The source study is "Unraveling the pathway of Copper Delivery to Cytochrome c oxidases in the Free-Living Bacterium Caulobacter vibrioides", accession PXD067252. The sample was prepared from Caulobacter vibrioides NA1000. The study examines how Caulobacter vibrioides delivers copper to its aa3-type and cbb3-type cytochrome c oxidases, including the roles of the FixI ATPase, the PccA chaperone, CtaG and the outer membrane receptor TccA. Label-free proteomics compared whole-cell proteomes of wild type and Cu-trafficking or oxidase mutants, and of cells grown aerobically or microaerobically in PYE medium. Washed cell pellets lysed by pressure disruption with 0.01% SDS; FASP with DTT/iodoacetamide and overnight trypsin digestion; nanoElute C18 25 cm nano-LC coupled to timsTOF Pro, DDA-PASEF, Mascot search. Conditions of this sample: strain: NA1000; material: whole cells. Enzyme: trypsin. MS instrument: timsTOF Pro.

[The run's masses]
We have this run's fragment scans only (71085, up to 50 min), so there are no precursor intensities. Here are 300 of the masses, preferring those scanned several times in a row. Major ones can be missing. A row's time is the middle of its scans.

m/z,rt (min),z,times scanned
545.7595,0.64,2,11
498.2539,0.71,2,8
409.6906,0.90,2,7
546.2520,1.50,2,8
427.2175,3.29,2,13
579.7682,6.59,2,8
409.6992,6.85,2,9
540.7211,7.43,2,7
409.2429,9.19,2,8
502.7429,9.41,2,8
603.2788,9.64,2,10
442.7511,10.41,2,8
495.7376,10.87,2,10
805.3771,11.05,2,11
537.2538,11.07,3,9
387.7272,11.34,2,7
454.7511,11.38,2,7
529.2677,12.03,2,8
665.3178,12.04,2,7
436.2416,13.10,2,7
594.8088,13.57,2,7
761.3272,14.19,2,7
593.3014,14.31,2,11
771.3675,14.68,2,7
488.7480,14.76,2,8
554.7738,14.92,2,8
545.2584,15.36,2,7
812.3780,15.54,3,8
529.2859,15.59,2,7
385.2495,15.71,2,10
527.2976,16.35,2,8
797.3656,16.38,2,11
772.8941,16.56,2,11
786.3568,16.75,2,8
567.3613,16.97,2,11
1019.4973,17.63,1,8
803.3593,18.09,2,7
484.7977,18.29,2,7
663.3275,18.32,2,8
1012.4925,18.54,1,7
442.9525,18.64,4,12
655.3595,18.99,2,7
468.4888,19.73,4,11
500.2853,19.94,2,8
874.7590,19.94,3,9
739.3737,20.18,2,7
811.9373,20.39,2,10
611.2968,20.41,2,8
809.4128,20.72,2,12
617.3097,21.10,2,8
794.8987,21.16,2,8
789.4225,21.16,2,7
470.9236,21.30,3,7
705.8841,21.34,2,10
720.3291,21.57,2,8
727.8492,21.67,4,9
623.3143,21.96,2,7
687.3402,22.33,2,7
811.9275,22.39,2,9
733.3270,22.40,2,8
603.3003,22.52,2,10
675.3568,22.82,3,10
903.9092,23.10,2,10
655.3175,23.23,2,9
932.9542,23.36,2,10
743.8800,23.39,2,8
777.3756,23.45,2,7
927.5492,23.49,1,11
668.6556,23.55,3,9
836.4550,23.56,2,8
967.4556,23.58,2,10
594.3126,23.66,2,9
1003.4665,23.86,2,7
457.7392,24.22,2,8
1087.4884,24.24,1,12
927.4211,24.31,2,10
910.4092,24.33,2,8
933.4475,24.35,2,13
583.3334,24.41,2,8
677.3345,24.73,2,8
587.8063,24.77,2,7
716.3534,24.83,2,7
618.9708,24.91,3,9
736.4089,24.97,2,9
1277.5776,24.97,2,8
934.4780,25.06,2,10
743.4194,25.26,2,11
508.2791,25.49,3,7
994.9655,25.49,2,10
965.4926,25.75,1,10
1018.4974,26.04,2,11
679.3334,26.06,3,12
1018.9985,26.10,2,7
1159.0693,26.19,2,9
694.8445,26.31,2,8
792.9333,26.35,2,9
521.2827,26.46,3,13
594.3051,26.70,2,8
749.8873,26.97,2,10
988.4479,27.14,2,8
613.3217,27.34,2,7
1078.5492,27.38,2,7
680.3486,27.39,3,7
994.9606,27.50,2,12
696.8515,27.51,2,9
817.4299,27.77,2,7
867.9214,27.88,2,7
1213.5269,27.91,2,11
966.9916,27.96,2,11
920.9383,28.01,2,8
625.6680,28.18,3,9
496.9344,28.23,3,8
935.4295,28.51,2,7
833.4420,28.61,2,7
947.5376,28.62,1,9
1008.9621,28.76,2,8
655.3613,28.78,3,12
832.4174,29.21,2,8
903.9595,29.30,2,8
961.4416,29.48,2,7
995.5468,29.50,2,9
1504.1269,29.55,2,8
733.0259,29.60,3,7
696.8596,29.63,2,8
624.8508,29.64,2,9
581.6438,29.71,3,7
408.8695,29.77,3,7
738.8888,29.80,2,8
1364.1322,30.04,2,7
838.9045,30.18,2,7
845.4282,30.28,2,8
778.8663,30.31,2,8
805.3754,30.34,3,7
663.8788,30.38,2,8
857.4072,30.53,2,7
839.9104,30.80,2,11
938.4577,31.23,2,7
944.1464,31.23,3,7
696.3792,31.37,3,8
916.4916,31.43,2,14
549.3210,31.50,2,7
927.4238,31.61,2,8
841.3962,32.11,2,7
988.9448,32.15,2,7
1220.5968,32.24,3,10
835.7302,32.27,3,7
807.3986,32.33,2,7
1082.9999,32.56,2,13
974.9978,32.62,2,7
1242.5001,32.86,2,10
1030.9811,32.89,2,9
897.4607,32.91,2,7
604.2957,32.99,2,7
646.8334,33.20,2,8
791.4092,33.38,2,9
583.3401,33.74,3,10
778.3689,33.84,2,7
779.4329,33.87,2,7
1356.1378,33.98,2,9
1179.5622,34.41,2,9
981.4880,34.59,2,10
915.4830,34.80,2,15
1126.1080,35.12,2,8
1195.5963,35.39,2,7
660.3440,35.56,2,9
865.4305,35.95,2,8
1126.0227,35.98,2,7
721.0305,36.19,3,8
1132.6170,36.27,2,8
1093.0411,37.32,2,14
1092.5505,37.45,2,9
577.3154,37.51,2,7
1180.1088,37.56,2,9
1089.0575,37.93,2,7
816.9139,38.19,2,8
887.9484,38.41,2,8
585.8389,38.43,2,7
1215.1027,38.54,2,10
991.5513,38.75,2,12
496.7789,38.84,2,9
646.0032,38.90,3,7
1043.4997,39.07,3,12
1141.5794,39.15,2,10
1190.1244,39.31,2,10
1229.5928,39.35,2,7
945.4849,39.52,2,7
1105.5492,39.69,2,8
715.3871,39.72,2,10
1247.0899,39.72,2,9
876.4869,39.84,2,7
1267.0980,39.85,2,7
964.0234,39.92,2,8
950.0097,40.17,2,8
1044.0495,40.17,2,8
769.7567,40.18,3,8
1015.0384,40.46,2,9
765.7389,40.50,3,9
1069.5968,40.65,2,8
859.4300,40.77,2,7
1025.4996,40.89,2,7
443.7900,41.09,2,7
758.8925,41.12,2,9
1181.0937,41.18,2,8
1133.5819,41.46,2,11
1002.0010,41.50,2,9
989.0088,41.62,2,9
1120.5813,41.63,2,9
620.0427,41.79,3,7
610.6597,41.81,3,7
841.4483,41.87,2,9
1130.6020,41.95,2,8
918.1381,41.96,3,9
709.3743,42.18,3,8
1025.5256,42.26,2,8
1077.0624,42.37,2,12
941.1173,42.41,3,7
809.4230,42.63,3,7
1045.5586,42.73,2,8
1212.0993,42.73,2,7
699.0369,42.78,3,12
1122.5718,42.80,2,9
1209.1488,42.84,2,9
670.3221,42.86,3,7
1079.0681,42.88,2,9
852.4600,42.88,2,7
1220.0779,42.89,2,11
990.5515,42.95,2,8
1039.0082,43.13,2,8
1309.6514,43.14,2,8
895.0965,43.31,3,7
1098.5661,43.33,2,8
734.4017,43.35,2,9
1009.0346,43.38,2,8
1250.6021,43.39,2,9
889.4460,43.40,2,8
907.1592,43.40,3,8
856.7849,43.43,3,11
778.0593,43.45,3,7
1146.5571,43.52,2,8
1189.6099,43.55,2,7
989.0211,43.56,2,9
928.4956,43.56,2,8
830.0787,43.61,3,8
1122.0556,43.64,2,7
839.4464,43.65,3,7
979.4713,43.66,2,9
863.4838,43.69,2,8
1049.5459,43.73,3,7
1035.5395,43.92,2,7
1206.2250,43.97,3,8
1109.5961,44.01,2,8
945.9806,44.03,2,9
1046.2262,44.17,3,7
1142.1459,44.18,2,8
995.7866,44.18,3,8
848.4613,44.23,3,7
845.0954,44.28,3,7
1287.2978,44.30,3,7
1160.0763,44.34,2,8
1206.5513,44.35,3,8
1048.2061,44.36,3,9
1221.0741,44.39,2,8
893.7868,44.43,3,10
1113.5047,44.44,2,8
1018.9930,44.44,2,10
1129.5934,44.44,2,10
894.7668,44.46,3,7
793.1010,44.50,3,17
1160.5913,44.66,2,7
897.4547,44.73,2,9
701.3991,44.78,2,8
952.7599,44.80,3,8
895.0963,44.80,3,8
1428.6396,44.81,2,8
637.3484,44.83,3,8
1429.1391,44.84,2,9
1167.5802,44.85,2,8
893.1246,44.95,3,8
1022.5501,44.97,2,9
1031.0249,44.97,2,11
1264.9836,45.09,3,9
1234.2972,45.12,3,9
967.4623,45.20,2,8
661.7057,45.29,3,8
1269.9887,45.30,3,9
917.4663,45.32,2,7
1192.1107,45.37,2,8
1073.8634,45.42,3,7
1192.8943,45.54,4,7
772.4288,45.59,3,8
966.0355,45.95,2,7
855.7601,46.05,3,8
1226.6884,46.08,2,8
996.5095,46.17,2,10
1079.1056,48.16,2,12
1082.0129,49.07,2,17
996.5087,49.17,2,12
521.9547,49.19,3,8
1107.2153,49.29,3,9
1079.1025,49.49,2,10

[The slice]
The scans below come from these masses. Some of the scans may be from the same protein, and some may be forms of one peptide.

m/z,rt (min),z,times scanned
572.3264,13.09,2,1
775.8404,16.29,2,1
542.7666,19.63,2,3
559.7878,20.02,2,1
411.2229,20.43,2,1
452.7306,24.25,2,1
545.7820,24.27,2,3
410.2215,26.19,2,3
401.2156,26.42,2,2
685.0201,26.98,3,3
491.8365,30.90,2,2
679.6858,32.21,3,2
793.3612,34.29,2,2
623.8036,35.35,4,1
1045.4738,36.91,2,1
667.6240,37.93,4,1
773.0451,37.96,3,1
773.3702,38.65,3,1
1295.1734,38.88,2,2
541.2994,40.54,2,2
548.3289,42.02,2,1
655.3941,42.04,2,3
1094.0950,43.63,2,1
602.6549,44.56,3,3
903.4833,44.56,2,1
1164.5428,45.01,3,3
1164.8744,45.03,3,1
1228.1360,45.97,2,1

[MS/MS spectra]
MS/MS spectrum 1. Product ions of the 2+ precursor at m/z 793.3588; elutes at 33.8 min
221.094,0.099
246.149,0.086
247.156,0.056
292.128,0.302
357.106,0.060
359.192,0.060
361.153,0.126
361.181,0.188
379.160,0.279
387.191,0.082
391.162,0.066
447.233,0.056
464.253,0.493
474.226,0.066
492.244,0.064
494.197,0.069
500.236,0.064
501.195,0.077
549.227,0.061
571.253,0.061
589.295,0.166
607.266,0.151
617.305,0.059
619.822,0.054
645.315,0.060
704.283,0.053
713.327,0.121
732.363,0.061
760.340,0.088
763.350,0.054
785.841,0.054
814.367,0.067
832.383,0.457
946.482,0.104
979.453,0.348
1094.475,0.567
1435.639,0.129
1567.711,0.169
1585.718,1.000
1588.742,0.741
Fragment annotation:
  361.181 y3 +DAR
  589.295 y5 +EV
  832.383 y7 +NE
  979.453 y8 +F
  1094.475 y9 +D
  221.094 b2 +YG
  292.128 b3 +A
  379.160 b4 +S
  492.244 b5 +I
  607.266 b6 +D
  814.367 y7-H2O
  361.153 b4-H2O
  474.226 b5-H2O
  464.253 a5
  1585.718 p
  391.162 internal-FNE
Suggested sequence: YGASIDFNEEVDAR
ID confidence: 99%

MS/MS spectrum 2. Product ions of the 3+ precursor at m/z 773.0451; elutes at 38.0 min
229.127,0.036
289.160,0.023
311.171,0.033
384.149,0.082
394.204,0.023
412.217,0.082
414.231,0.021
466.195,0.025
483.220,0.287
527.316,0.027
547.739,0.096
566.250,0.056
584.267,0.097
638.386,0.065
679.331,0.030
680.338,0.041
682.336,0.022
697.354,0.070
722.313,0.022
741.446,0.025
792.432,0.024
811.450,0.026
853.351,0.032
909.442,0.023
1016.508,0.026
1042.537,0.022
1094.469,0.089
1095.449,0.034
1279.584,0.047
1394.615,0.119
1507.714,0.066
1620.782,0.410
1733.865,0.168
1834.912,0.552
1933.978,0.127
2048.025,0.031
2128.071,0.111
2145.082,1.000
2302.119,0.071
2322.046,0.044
Fragment annotation:
  289.160 y2 +NR
  1094.469 y10
  547.739 y10^2
  1279.584 y12 +GK
  1394.615 y13 +D
  1620.782 y15 +LI
  1733.865 y16 +I
  1834.912 y17 +T
  1933.978 y18 +V
  2048.025 y19 +N
  2145.082 y20 +P
  384.149 b4
  483.220 b5 +V
  584.267 b6 +T
  697.354 b7 +I
  909.442 y17-NH3^2
  2128.071 y20-NH3
  466.195 b5-NH3
  792.432 b8-H2O
  311.171 internal-PNV
  412.217 internal-PNVT
  638.386 internal-PNVTIL
Suggested sequence: GDPNVTILIDGKPSGMFNGDNR
ID confidence: 99%

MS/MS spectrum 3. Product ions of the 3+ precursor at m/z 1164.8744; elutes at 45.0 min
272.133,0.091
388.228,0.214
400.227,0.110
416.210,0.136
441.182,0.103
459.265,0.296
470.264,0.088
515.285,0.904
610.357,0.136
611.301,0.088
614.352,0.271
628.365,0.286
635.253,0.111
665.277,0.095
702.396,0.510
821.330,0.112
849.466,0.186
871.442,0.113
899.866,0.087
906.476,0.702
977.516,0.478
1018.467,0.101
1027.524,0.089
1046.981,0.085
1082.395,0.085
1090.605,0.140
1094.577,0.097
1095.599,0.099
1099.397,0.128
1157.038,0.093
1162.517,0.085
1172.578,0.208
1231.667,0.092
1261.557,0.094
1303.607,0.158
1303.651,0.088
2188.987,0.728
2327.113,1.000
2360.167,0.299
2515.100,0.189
Fragment annotation:
  388.228 y3 +VNR
  459.265 y4 +A
  702.396 y7 +SVG
  849.466 y8 +F
  906.476 y9 +G
  977.516 y10 +A
  1090.605 y11 +L
  2188.987 y21
  416.210 b5
  628.365 b7 +LV
  871.442 b10 +GGE
  1172.578 b13 +TAE
  1303.607 b14 +M
  2515.100 b25
  272.133 y2-NH3
  610.357 b7-H2O
Suggested sequence: ISGSALVGGETAEMPGMYADGEYDLAGFSVGAVNR with an M+1 precursor
ID confidence: 90%

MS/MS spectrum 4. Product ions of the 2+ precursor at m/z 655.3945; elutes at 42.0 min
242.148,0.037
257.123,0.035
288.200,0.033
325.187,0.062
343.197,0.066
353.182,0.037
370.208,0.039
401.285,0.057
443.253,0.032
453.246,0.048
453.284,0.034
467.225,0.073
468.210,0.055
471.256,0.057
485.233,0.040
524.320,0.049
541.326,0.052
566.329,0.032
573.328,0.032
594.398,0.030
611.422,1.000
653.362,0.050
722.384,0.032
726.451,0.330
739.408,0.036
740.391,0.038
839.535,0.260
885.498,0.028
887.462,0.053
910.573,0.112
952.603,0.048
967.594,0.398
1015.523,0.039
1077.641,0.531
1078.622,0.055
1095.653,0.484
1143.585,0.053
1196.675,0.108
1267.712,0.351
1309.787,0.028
Fragment annotation:
  288.200 y2 +LR
  401.285 y3 +L
  611.422 y5 +PL
  726.451 y6 +D
  839.535 y7 +L
  910.573 y8 +A
  967.594 y9 +G
  1095.653 y10 +Q
  343.197 b3 +TIQ
  471.256 b5 +GA
  594.398 y5-NH3
  1077.641 y10-H2O
  1078.622 y10-NH3
  325.187 b3-H2O
  453.246 b5-H2O
  566.329 b6-H2O
  1309.787 p
  242.148 internal-IQ
  257.123 internal-QGA
  370.208 internal-IQGA
Suggested sequence: TIQGALDPLLLR
ID confidence: 99%

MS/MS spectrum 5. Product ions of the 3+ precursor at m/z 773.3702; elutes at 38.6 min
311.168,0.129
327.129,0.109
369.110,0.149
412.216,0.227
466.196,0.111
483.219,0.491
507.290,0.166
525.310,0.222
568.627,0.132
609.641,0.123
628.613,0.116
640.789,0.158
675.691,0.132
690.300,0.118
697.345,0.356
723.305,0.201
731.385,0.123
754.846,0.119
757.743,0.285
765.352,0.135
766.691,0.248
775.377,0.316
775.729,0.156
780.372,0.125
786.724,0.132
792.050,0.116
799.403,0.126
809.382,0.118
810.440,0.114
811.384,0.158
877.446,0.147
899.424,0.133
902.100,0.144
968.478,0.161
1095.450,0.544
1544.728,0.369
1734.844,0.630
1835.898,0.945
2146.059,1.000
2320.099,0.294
Relative to scan 2, this peptide measures about 0.98 Da heavier. Recurring here: that scan's b5 and b7. Moved by the same mass: scan 2's y10 to 1095.450, y16 to 1734.844, y17 to 1835.898, y20 to 2146.059.
Fragment annotation:
  723.305 y6
  1095.450 y10
  640.789 y12^2 +GK
  754.846 y14^2 +ID
  811.384 y15^2 +L
  1734.844 y16 +I
  1835.898 y17 +T
  2146.059 y20 +PNV
  483.219 b5
  697.345 b7 +TI
  810.440 b8 +L
  466.196 b5-NH3
  327.129 internal-DPN
  412.216 internal-PNVT
Suggested sequence: GDPNVTILIDGKPSGMFN(deam)GDNR
ID confidence: 70%
Not ruled out: GDPNVTILIDGKPSGMFNGDN(deam)R (confidence 15%)
Positional isomers that this scan does not fully resolve.

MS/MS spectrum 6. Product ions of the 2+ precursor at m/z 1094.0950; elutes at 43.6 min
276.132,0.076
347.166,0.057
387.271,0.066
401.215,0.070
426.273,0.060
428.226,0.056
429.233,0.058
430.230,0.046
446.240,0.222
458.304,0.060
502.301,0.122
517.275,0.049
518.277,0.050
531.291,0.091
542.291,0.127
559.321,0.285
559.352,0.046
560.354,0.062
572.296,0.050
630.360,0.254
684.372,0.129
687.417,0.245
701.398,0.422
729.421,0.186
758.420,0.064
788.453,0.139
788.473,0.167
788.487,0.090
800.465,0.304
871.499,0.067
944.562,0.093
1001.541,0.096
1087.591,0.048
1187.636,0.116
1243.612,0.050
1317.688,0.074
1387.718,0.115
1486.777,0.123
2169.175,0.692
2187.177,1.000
Fragment annotation:
  387.271 y3 +LVR
  458.304 y4 +A
  559.352 y5 +T
  687.417 y6 +Q
  788.453 y7 +T
  944.562 y9 +GV
  1187.636 y11 +NE
  1387.718 y13 +AE
  1486.777 y14 +V
  276.132 b2 +QF
  347.166 b3 +A
  446.240 b4 +V
  559.321 b5 +L
  630.360 b6 +A
  701.398 b7 +A
  800.465 b8 +V
  871.499 b9 +A
  1243.612 b12 +ENE
  428.226 b4-H2O
  542.291 b5-NH3
  684.372 b7-NH3
  2187.177 p
  430.230 internal-VTQT
Suggested sequence: QFAVLAAVAENEGVTQTALVR
ID confidence: 99%

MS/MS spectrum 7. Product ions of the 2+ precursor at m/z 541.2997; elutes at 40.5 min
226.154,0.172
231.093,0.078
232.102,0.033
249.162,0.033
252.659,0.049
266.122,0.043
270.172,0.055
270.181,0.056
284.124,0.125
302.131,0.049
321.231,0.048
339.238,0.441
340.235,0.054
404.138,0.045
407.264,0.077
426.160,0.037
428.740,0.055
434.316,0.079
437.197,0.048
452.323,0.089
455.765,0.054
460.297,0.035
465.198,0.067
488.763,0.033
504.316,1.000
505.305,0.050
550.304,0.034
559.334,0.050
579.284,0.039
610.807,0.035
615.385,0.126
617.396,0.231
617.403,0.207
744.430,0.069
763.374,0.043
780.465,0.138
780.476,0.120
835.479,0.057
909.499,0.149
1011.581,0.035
Fragment annotation:
  407.264 y3 +KLF
  504.316 y4 +P
  252.659 y4^2
  617.403 y5 +I
  780.465 y6 +Y
  909.499 y7 +E
  302.131 b3 +ATE
  465.198 b4 +Y
  284.124 b3-H2O
  226.154 internal-PK
  339.238 internal-IPK
  452.323 internal-IPKL
Suggested sequence: ATEYIPKLF
ID confidence: 99%

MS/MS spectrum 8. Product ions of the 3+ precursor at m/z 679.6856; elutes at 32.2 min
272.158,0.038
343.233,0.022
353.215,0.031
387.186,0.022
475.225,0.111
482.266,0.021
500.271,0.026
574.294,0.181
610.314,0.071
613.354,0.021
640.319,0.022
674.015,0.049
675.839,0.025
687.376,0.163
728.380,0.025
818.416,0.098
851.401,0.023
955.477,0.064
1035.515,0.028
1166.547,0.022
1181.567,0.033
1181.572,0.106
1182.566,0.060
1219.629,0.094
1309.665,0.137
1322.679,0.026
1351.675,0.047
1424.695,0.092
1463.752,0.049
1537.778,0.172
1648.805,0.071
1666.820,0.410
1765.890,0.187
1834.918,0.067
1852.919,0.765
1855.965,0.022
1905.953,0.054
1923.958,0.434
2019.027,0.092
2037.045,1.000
Fragment annotation:
  475.225 y4
  574.294 y5 +V
  687.376 y6 +I
  818.416 y7 +M
  955.477 y8 +H
  1181.572 y10 +PE
  1309.665 y11 +K
  1424.695 y12 +D
  1537.778 y13 +L
  1666.820 y14 +E
  1765.890 y15 +V
  1852.919 y16 +S
  1923.958 y17 +A
  272.158 b3 +IAS
  500.271 b5 +VE
  613.354 b6 +L
  728.380 b7 +D
  1219.629 b11
  610.314 b11^2
  675.839 b12^2 +M
  1463.752 b13 +I
  1648.805 y14-H2O
  1834.918 y16-H2O
  1905.953 y17-H2O
  353.215 b4-H2O
  674.015 p-NH3^3
  2037.045 p
  387.186 internal-ASVE
  1182.566 y10 iso1
Suggested sequence: IASVELDKPEHMIVGQDR
ID confidence: 99%

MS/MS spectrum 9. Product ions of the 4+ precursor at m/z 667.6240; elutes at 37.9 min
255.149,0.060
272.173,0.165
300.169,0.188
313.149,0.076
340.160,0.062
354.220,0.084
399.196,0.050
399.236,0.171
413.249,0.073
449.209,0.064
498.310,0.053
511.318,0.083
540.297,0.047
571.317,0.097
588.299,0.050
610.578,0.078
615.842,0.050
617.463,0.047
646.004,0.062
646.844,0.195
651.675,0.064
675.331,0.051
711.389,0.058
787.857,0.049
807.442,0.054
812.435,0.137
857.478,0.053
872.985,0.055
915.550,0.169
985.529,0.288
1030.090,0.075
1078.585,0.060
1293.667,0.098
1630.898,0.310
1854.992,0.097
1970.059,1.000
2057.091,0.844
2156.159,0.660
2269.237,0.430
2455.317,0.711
Fragment annotation:
  571.317 y5
  646.844 y11^2
  1630.898 y14 +PLK
  872.985 y15^2 +N
  1970.059 y17 +PQ
  985.529 y17^2
  2057.091 y18 +S
  2156.159 y19 +V
  1078.585 y19^2
  2269.237 y20 +L
  2455.317 y21 +W
  399.236 b3 +VIW
  807.442 y14-NH3^2
  1854.992 y16-H2O
  272.173 internal-IW-CO
  300.169 internal-IW
  313.149 internal-SPQ
  340.160 internal-PQN
Suggested sequence: VIWLVSPQNPLKPTHETRPVAER
ID confidence: 90%

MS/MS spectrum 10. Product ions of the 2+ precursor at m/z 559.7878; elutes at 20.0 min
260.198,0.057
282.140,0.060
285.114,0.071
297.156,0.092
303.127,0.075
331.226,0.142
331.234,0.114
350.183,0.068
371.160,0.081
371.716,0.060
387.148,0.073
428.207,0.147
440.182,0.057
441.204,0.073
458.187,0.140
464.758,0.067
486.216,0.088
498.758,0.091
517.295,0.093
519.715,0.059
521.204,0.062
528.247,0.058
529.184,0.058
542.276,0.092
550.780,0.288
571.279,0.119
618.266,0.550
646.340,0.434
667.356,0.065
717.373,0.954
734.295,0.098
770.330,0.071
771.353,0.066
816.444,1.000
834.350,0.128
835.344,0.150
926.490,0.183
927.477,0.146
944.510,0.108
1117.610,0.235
Fragment annotation:
  260.198 y2 +IK
  331.234 y3 +A
  517.295 y5 +AD
  646.340 y6 +E
  717.373 y7 +A
  816.444 y8 +V
  944.510 y9 +Q
  303.127 b3 +SSQ
  350.183 y7-H2O^2
  926.490 y9-H2O
  927.477 y9-NH3
  770.330 b8-H2O
  550.780 p-H2O^2
  387.148 internal-AEAD
Suggested sequence: SSQVAEADAIK
ID confidence: 99%

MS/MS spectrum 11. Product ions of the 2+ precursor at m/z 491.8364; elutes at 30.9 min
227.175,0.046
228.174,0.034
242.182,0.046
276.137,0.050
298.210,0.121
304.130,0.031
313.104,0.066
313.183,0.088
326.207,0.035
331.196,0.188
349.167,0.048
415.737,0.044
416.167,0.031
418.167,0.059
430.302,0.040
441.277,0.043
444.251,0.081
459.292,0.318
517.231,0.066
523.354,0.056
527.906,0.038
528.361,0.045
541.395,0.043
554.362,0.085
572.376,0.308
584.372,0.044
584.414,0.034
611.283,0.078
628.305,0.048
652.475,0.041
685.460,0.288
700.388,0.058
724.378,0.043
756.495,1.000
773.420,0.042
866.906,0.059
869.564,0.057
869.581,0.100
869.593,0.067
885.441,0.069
Fragment annotation:
  331.196 y3 +PSK
  459.292 y4 +K
  572.376 y5 +L
  685.460 y6 +L
  756.495 y7 +A
  869.581 y8 +L
  227.175 b2 +IL
  298.210 b3 +A
  652.475 b6 +LLK
  313.183 y3-H2O
  441.277 y4-H2O
  554.362 y5-H2O
Suggested sequence: ILALLKPSK
ID confidence: 99%

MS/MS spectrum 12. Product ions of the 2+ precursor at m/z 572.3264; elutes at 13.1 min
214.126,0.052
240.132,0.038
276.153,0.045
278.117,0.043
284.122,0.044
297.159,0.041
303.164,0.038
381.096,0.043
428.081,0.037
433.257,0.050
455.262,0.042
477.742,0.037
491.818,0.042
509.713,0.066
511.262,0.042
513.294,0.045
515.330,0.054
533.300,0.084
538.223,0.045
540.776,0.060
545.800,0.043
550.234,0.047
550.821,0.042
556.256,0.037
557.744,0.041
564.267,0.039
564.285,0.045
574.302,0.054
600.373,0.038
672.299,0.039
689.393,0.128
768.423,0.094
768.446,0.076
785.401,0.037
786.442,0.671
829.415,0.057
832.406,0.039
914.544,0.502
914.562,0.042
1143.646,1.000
Fragment annotation:
  533.300 y5
  689.393 y7 +GV
  786.442 y8 +P
  914.544 y9 +K
  455.262 b4
  768.446 y8-H2O
  513.294 y10-NH3^2
  1143.646 p
Suggested sequence: TQKPGVTGTVR
ID confidence: 90%

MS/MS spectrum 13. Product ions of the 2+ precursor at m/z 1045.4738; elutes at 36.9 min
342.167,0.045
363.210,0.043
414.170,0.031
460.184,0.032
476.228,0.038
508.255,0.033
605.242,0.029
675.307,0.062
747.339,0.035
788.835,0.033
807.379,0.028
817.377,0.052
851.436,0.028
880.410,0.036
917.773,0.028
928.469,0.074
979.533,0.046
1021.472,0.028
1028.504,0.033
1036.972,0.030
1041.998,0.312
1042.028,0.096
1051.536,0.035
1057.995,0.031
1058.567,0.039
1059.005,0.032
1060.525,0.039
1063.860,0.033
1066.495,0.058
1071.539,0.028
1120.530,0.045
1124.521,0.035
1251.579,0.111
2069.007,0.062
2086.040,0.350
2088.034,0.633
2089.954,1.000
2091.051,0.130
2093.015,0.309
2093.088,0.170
Fragment annotation:
  675.307 y6
  817.377 y8 +AA
  460.184 b4
  807.379 y16-NH3^2
  1036.972 p-NH3^2
  2089.954 p
Suggested sequence: EGSWLGAQDSLEAAAEDGQR
ID confidence: 60%

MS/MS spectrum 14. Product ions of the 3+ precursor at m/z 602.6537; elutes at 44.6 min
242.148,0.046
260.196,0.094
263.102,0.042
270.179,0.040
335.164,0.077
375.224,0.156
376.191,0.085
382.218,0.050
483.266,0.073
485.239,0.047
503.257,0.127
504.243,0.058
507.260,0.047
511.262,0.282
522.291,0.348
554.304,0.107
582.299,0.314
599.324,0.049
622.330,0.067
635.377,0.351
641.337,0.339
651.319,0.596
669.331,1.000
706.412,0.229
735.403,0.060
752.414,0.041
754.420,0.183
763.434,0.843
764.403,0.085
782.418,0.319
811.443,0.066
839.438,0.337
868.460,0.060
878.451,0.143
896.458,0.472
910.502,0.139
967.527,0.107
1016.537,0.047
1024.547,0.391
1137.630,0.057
Fragment annotation:
  260.196 y2 +LK
  375.224 y3 +D
  522.291 y4 +F
  635.377 y5 +L
  706.412 y6 +A
  763.434 y7 +G
  910.502 y8 +F
  967.527 y9 +G
  1024.547 y10 +G
  1137.630 y11 +L
  382.218 b4
  511.262 b5 +E
  582.299 b6 +A
  669.331 b7 +S
  782.418 b8 +L
  839.438 b9 +G
  896.458 b10 +G
  651.319 b7-H2O
  764.403 b8-H2O
  878.451 b10-H2O
  483.266 a5
  554.304 a6
  641.337 a7
  754.420 a8
  811.443 a9
  868.460 a10
  242.148 internal-GAL
  263.102 internal-FD
Suggested sequence: RPGAEASLGGFGALFDLK
ID confidence: 99%

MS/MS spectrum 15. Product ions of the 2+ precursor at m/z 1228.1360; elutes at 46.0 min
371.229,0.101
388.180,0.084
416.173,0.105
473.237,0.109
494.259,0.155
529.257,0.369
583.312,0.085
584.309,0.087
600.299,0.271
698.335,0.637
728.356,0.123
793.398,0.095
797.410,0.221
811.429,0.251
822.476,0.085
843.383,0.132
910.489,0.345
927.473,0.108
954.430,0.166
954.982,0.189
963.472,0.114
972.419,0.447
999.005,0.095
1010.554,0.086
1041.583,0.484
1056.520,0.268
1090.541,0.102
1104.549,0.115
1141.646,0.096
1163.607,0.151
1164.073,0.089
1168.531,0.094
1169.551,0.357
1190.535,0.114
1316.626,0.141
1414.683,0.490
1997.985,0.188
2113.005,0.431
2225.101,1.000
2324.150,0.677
Fragment annotation:
  1041.583 y10
  416.173 b5
  529.257 b6 +I
  600.299 b7 +A
  728.356 b8 +Q
  843.383 b9 +D
  972.419 b10 +E
  1168.531 b12 +PV
  1414.683 b14 +FV
  2225.101 b22
  2324.150 b23 +V
  954.430 b10-H2O
  388.180 a5
  473.237 internal-EPVF
  583.312 internal-PLETAA
Suggested sequence: AGSEAIAQDEPVFVPLETAADLVL
ID confidence: 90%

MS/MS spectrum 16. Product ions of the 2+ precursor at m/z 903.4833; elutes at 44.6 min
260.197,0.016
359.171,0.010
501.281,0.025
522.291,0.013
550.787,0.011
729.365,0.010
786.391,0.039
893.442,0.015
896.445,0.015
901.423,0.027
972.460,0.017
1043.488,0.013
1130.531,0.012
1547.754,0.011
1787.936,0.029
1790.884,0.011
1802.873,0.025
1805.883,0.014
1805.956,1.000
Same neutral mass as scan 14, at another charge and at about the same time. Shared peaks include that scan's b10, y2 and y4.
Fragment annotation:
  260.197 y2 +LK
  522.291 y4 +FD
  896.445 b10
  550.787 b12^2 +FG
  1805.956 p
Suggested sequence: RPGAEASLGGFGALFDLK
ID confidence: 60%

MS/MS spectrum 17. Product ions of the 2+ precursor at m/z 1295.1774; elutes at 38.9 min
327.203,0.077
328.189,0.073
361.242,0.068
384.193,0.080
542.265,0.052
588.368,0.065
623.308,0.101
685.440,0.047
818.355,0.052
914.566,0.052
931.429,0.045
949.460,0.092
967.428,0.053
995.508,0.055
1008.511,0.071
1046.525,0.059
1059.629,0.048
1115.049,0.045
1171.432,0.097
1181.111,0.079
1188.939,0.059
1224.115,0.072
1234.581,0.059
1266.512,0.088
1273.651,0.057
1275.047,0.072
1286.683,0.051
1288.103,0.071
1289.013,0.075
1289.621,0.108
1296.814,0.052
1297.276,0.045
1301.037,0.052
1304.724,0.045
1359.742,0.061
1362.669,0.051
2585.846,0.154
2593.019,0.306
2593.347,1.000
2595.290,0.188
Fragment annotation:
  361.242 y3 +ITK
  588.368 y5 +NL
  914.566 y9
  1181.111 y23^2
  328.189 b3 +VEV
  1115.049 b22^2
  542.265 b5-H2O
Suggested sequence: VEVMTNPSAAYRPDGSGGVINLITK
ID confidence: 60%

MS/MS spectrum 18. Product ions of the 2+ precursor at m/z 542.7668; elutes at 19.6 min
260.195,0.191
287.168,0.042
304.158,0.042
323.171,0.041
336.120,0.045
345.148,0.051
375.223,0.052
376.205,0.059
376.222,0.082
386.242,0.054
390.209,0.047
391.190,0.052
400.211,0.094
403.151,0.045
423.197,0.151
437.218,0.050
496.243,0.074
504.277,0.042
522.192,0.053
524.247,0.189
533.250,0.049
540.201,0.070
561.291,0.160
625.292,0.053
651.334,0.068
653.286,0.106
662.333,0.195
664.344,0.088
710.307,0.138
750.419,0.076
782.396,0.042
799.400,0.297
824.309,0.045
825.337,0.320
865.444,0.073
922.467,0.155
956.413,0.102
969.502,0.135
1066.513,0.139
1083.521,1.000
Fragment annotation:
  260.195 y2 +LK
  375.223 y3 +D
  561.291 y5 +AD
  662.333 y6 +T
  799.400 y7 +H
  969.502 y9 +GL
  423.197 b4
  524.247 b5 +T
  710.307 b7 +AD
  825.337 b8 +D
  391.190 y7-H2O^2
Suggested sequence: DGLHTADDLK
ID confidence: 99%

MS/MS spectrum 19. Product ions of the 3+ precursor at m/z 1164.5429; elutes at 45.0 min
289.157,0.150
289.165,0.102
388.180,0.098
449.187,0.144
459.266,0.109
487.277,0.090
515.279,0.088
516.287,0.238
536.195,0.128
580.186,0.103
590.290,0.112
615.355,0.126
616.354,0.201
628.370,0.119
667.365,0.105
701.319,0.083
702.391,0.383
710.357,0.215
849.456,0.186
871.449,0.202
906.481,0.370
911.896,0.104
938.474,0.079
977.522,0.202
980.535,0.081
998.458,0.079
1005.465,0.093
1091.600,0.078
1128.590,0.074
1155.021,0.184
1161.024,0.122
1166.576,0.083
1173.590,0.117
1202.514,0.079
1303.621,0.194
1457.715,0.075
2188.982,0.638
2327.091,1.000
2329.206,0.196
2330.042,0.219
Fragment annotation:
  289.165 y2 +NR
  459.266 y4 +AV
  516.287 y5 +G
  615.355 y6 +V
  702.391 y7 +S
  849.456 y8 +F
  906.481 y9 +G
  977.522 y10 +A
  2188.982 y21
  628.370 b7
  871.449 b10 +GGE
  1303.621 b14
  1457.715 b16 +PG
  667.365 b8-H2O
  449.187 internal-PGMY
Suggested sequence: ISGSALVGGETAEMPGMYADGEYDLAGFSVGAVNR
ID confidence: 90%

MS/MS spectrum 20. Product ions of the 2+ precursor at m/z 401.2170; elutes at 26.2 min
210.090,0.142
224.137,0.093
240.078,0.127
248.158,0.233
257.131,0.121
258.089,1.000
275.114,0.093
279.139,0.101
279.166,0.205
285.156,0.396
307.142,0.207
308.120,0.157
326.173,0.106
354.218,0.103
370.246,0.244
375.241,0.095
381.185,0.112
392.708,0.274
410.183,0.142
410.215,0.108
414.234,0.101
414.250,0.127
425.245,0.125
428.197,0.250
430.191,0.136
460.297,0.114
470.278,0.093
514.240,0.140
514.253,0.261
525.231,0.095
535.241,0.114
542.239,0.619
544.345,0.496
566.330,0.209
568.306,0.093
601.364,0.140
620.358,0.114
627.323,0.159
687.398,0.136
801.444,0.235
Fragment annotation:
  544.345 y5
  601.364 y6 +G
  258.089 b3 +S(-h2o)MG
  428.197 b5 +LG
  542.239 b6 +N
  414.234 y4-NH3
  240.078 b3-H2O
  410.183 b5-H2O
  514.240 a6
  392.708 p-NH3^2
  285.156 internal-LGN
Suggested sequence: S(-h2o)MGLGNIK
ID confidence: 90%

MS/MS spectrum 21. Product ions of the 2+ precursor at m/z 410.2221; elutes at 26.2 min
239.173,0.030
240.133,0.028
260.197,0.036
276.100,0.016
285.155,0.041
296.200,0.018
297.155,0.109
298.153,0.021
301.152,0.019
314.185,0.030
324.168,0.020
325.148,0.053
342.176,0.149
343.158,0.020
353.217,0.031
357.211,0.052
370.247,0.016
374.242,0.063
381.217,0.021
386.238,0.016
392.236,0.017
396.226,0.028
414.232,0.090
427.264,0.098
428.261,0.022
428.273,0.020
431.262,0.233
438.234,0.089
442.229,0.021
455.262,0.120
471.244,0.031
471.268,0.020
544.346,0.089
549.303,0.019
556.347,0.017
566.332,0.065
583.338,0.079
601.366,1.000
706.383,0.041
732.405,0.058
Against scan 20, the neutral mass is about 18.01 Da heavier. The peaks in common include scan 20's y5 and y6. Shifted by that mass: that scan's b3 to 276.100.
Fragment annotation:
  260.197 y2 +IK
  374.242 y3 +N
  431.262 y4 +G
  544.346 y5 +L
  601.366 y6 +G
  732.405 y7 +M
  276.100 b3 +SMG
  357.211 y3-NH3
  414.232 y4-NH3
  285.155 internal-LGN
  342.176 internal-GLGN
Suggested sequence: SMGLGNIK
ID confidence: 99%

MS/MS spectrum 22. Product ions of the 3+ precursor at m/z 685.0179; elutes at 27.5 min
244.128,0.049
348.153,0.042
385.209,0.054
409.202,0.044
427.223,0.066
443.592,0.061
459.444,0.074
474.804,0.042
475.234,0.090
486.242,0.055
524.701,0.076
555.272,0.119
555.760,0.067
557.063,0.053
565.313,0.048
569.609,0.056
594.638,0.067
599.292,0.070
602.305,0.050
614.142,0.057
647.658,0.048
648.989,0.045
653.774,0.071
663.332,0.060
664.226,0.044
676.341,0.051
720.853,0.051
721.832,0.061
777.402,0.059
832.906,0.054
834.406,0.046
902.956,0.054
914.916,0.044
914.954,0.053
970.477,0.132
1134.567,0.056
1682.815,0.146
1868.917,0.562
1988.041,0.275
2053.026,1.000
Compared with scan 8, this peptide measures about 16.00 Da heavier. The peaks in common include that scan's y4. Shifted by that mass: that scan's y7 to 834.406, y14 to 1682.815, y16 to 1868.917.
Fragment annotation:
  475.234 y4
  834.406 y7 +M(ox)IV
  486.242 y8^2 +H
  599.292 y10^2 +PE
  663.332 y11^2 +K
  720.853 y12^2 +D
  777.402 y13^2 +L
  1682.815 y14 +E
  594.638 y15^3 +V
  1868.917 y16 +S
  970.477 y17^2 +A
  409.202 y7-NH3^2
  832.906 y14-H2O^2
Suggested sequence: IASVELDKPEHM(ox)IVGQDR
ID confidence: 99%

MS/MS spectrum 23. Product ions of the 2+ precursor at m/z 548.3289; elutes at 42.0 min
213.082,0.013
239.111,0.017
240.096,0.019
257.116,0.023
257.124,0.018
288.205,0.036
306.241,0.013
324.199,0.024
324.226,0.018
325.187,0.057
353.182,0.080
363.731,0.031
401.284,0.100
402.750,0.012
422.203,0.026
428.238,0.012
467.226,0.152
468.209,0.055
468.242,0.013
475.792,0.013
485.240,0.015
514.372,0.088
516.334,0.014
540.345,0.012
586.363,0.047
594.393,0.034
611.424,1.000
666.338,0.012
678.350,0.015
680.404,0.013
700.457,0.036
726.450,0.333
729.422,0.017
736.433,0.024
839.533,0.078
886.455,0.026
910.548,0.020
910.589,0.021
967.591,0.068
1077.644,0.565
Relative to scan 4, this peptide measures about 214.13 Da lighter. Shared peaks include that scan's y2, y3, y5, y6, y7, y8 and y9. Shifted by that mass: scan 4's b5 to 257.124 (b3 here).
Fragment annotation:
  288.205 y2 +LR
  401.284 y3 +L
  514.372 y4 +L
  611.424 y5 +P
  726.450 y6 +D
  363.731 y6^2
  839.533 y7 +L
  910.589 y8 +A
  967.591 y9 +G
  257.124 b3 +QGA
  485.240 b5 +LD
  594.393 y5-NH3
  475.792 y9-NH3^2
  239.111 b3-H2O
  240.096 b3-NH3
  353.182 b4-NH3
  467.226 b5-H2O
  468.209 b5-NH3
  678.350 b7-NH3
  324.226 internal-PLL
Suggested sequence: QGALDPLLLR
ID confidence: 99%

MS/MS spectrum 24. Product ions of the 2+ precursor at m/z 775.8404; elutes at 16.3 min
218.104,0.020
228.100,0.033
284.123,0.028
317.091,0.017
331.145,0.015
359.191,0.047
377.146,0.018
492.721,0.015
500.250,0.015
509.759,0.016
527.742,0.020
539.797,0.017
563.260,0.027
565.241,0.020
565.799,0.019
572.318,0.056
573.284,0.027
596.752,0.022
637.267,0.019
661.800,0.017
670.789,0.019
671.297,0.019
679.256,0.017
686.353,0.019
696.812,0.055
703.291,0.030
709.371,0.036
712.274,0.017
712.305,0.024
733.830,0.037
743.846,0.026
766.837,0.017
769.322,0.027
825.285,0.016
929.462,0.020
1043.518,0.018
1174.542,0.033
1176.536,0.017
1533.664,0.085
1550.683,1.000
Fragment annotation:
  359.191 y3 +PDK
  572.318 y5 +GR
  709.371 y6 +H
  929.462 y8 +GY
  1043.518 y9 +N
  1174.542 y10 +M
  696.812 y12^2 +SM
  377.146 b4
  679.256 b7 +MNG
  596.752 b11^2
  228.100 b3-H2O
  825.285 b8-NH3
  766.837 p-H2O^2
  1550.683 p
Suggested sequence: SASMMNGYHGRPDK
ID confidence: 90%

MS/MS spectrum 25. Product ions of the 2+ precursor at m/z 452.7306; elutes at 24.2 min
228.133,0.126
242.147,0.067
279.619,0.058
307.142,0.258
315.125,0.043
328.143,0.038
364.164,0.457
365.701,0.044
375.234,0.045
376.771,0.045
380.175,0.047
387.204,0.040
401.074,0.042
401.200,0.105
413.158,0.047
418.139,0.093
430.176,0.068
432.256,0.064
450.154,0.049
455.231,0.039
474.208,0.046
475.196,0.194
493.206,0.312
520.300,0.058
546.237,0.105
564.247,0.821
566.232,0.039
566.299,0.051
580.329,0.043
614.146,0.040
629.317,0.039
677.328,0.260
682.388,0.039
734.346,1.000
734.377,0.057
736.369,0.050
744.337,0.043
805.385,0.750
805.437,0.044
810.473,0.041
Fragment annotation:
  307.142 y2 +C(cam)K
  364.164 y3 +G
  493.206 y4 +E
  564.247 y5 +A
  677.328 y6 +I
  734.346 y7 +G
  805.385 y8 +A
  228.133 b3 +VAG
  475.196 y4-H2O
  546.237 y5-H2O
  418.139 internal-AEGC(cam)
Suggested sequence: VAGIAEGC(cam)K
ID confidence: 99%

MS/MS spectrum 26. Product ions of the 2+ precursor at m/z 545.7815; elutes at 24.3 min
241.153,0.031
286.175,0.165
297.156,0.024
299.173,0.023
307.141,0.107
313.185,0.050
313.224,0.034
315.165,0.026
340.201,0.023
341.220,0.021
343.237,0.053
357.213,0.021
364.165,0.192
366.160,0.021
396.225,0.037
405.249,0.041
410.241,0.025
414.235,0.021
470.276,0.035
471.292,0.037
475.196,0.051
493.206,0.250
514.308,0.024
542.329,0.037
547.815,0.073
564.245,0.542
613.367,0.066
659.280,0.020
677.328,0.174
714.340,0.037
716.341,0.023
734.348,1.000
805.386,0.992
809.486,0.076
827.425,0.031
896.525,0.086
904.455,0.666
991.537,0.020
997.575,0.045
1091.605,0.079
Relative to scan 25, the neutral mass is about 186.10 Da heavier. Recurring here: scan 25's y2, y3, y4, y5, y6, y7 and y8. Moved by the same mass: that scan's b3 to 414.235 (b5 here).
Fragment annotation:
  307.141 y2 +C(cam)K
  364.165 y3 +G
  493.206 y4 +E
  564.245 y5 +A
  677.328 y6 +I
  734.348 y7 +G
  805.386 y8 +A
  904.455 y9 +V
  286.175 b3 +SVV
  357.213 b4 +A
  414.235 b5 +G
  475.196 y4-H2O
  716.341 y7-H2O
  396.225 b5-H2O
  313.185 internal-AGIA
  341.220 internal-VAGI
Suggested sequence: SVVAGIAEGC(cam)K
ID confidence: 99%

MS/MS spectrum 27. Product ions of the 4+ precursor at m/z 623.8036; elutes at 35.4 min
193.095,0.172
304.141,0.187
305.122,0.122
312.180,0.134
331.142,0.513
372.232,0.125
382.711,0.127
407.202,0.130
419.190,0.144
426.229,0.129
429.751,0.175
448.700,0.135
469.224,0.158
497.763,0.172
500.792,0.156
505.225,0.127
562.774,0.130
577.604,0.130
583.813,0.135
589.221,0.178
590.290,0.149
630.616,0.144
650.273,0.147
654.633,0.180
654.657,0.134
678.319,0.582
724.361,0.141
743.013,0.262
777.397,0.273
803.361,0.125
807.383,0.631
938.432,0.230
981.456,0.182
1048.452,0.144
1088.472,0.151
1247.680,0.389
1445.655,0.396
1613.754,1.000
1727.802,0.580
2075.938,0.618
Fragment annotation:
  304.141 y5^2
  678.319 y6 +A
  777.397 y7 +V
  590.290 y11^2
  1445.655 y13 +HE
  1613.754 y15 +PA
  807.383 y15^2
  1727.802 y16 +N
  981.456 y18^2 +SF
  654.633 y18^3
  2075.938 y20 +GG
Suggested sequence: VGLFGGSFNPAHEGHAHVAETAMR
ID confidence: 90%

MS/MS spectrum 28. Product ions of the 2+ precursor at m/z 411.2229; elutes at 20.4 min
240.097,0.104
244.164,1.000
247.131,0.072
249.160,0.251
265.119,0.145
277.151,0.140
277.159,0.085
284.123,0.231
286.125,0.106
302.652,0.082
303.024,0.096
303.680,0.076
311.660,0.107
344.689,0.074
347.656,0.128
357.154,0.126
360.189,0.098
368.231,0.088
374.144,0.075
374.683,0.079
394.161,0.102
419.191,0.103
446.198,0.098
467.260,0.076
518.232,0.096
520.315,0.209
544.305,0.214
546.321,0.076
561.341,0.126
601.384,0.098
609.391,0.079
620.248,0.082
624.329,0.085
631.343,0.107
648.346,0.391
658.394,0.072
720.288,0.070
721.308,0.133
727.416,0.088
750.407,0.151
Fragment annotation:
  244.164 y2 +PK
  520.315 y4 +YI
  750.407 y6 +TE
  631.343 y5-H2O
  284.123 b3-H2O
  394.161 internal-TEY
Suggested sequence: ATEYIPK
ID confidence: 95%

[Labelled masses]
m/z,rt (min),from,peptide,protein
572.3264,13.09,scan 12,TQKPGVTGTVR,TonB-dependent receptor (A0A0H3C6P3)
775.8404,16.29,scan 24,SASMMNGYHGRPDK,Long-chain-fatty-acid--CoA ligase (A0A0H3CCX6)
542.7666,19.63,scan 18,DGLHTADDLK,"Nuclease, putative (Q9AAQ2)"
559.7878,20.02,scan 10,SSQVAEADAIK,Long-chain-fatty-acid--CoA ligase (A0A0H3CCX6)
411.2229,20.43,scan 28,ATEYIPK,cdzI
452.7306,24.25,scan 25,VAGIAEGC(cam)K,purM
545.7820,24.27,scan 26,SVVAGIAEGC(cam)K,purM
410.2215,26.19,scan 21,SMGLGNIK,cdzI
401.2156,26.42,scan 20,S(-h2o)MGLGNIK,cdzI
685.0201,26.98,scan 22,IASVELDKPEHM(ox)IVGQDR,LacI-family transcriptional regulator (A0A0H3C7Q7)
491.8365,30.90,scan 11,ILALLKPSK,MarR-family transcriptional regulator (A0A0H3CD78)
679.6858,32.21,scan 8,IASVELDKPEHMIVGQDR,LacI-family transcriptional regulator (A0A0H3C7Q7)
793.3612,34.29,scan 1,YGASIDFNEEVDAR,"Nuclease, putative (Q9AAQ2)"
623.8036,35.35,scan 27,VGLFGGSFNPAHEGHAHVAETAMR,nadD
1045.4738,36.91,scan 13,EGSWLGAQDSLEAAAEDGQR (uncertain),"mnmA, if the peptide is right"
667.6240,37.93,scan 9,VIWLVSPQNPLKPTHETRPVAER,nadD
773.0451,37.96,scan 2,GDPNVTILIDGKPSGMFNGDNR,TonB-dependent receptor (A0A0H3C6P3)
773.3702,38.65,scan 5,GDPNVTILIDGKPSGMFN(deam)GDNR (site uncertain),TonB-dependent receptor (A0A0H3C6P3)
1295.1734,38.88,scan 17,VEVMTNPSAAYRPDGSGGVINLITK (uncertain),"TonB-dependent receptor (A0A0H3C6P3), if the peptide is right"
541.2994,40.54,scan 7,ATEYIPKLF,cdzI
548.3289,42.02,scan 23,QGALDPLLLR,hemE
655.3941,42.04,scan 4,TIQGALDPLLLR,hemE
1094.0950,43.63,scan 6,QFAVLAAVAENEGVTQTALVR,MarR-family transcriptional regulator (A0A0H3CD78)
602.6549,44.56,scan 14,RPGAEASLGGFGALFDLK,purM
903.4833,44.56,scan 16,RPGAEASLGGFGALFDLK (uncertain),"purM, if the peptide is right"
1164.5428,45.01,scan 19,ISGSALVGGETAEMPGMYADGEYDLAGFSVGAVNR,purM
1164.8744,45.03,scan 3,ISGSALVGGETAEMPGMYADGEYDLAGFSVGAVNR with an M+1 precursor,purM
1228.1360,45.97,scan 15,AGSEAIAQDEPVFVPLETAADLVL,"Nuclease, putative (Q9AAQ2)"

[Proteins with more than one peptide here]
- Scans 1, 15 and 18: 3 peptides of Nuclease, putative (CC_0544, Q9AAQ2). These scans cover residues 205-218, 387-396 and 672-695 of its 695 residues.
- Scans 2, 5 and 12: 2 peptides of TonB-dependent receptor (CCNA_00858, A0A0H3C6P3). These scans cover residues 107-128 and 169-179 of its 737 residues. Scan 17 may belong here too.
- Scans 3, 14, 19, 25 and 26: 4 peptides of Phosphoribosylformylglycinamidine cyclo-ligase (purM, A0A0H3C924). These scans cover residues 36-53 and 123-168 of its 341 residues. Scan 16 may belong here too.
- Scans 4 and 23: 2 peptides of Uroporphyrinogen decarboxylase (hemE, B8GW41). These scans cover residues 287-298 of its 351 residues.
- Scans 6 and 11: 2 peptides of MarR-family transcriptional regulator (CCNA_03791, A0A0H3CD78). These scans cover residues 46-66 and 126-134 of its 186 residues.
- Scans 7, 20, 21 and 28: 3 peptides of Immunity protein CdzI (cdzI, A0A0H3IZB7). These scans cover residues 60-67 and 89-97 of its 97 residues.
- Scans 9 and 27: 2 peptides of Probable nicotinate-nucleotide adenylyltransferase (nadD, A0A0H3CBV3). These scans cover residues 31-54 and 61-83 of its 216 residues.
- Scans 10 and 24: 2 peptides of Long-chain-fatty-acid--CoA ligase (CCNA_03292, A0A0H3CCX6). These scans cover residues 363-376 and 462-472 of its 517 residues.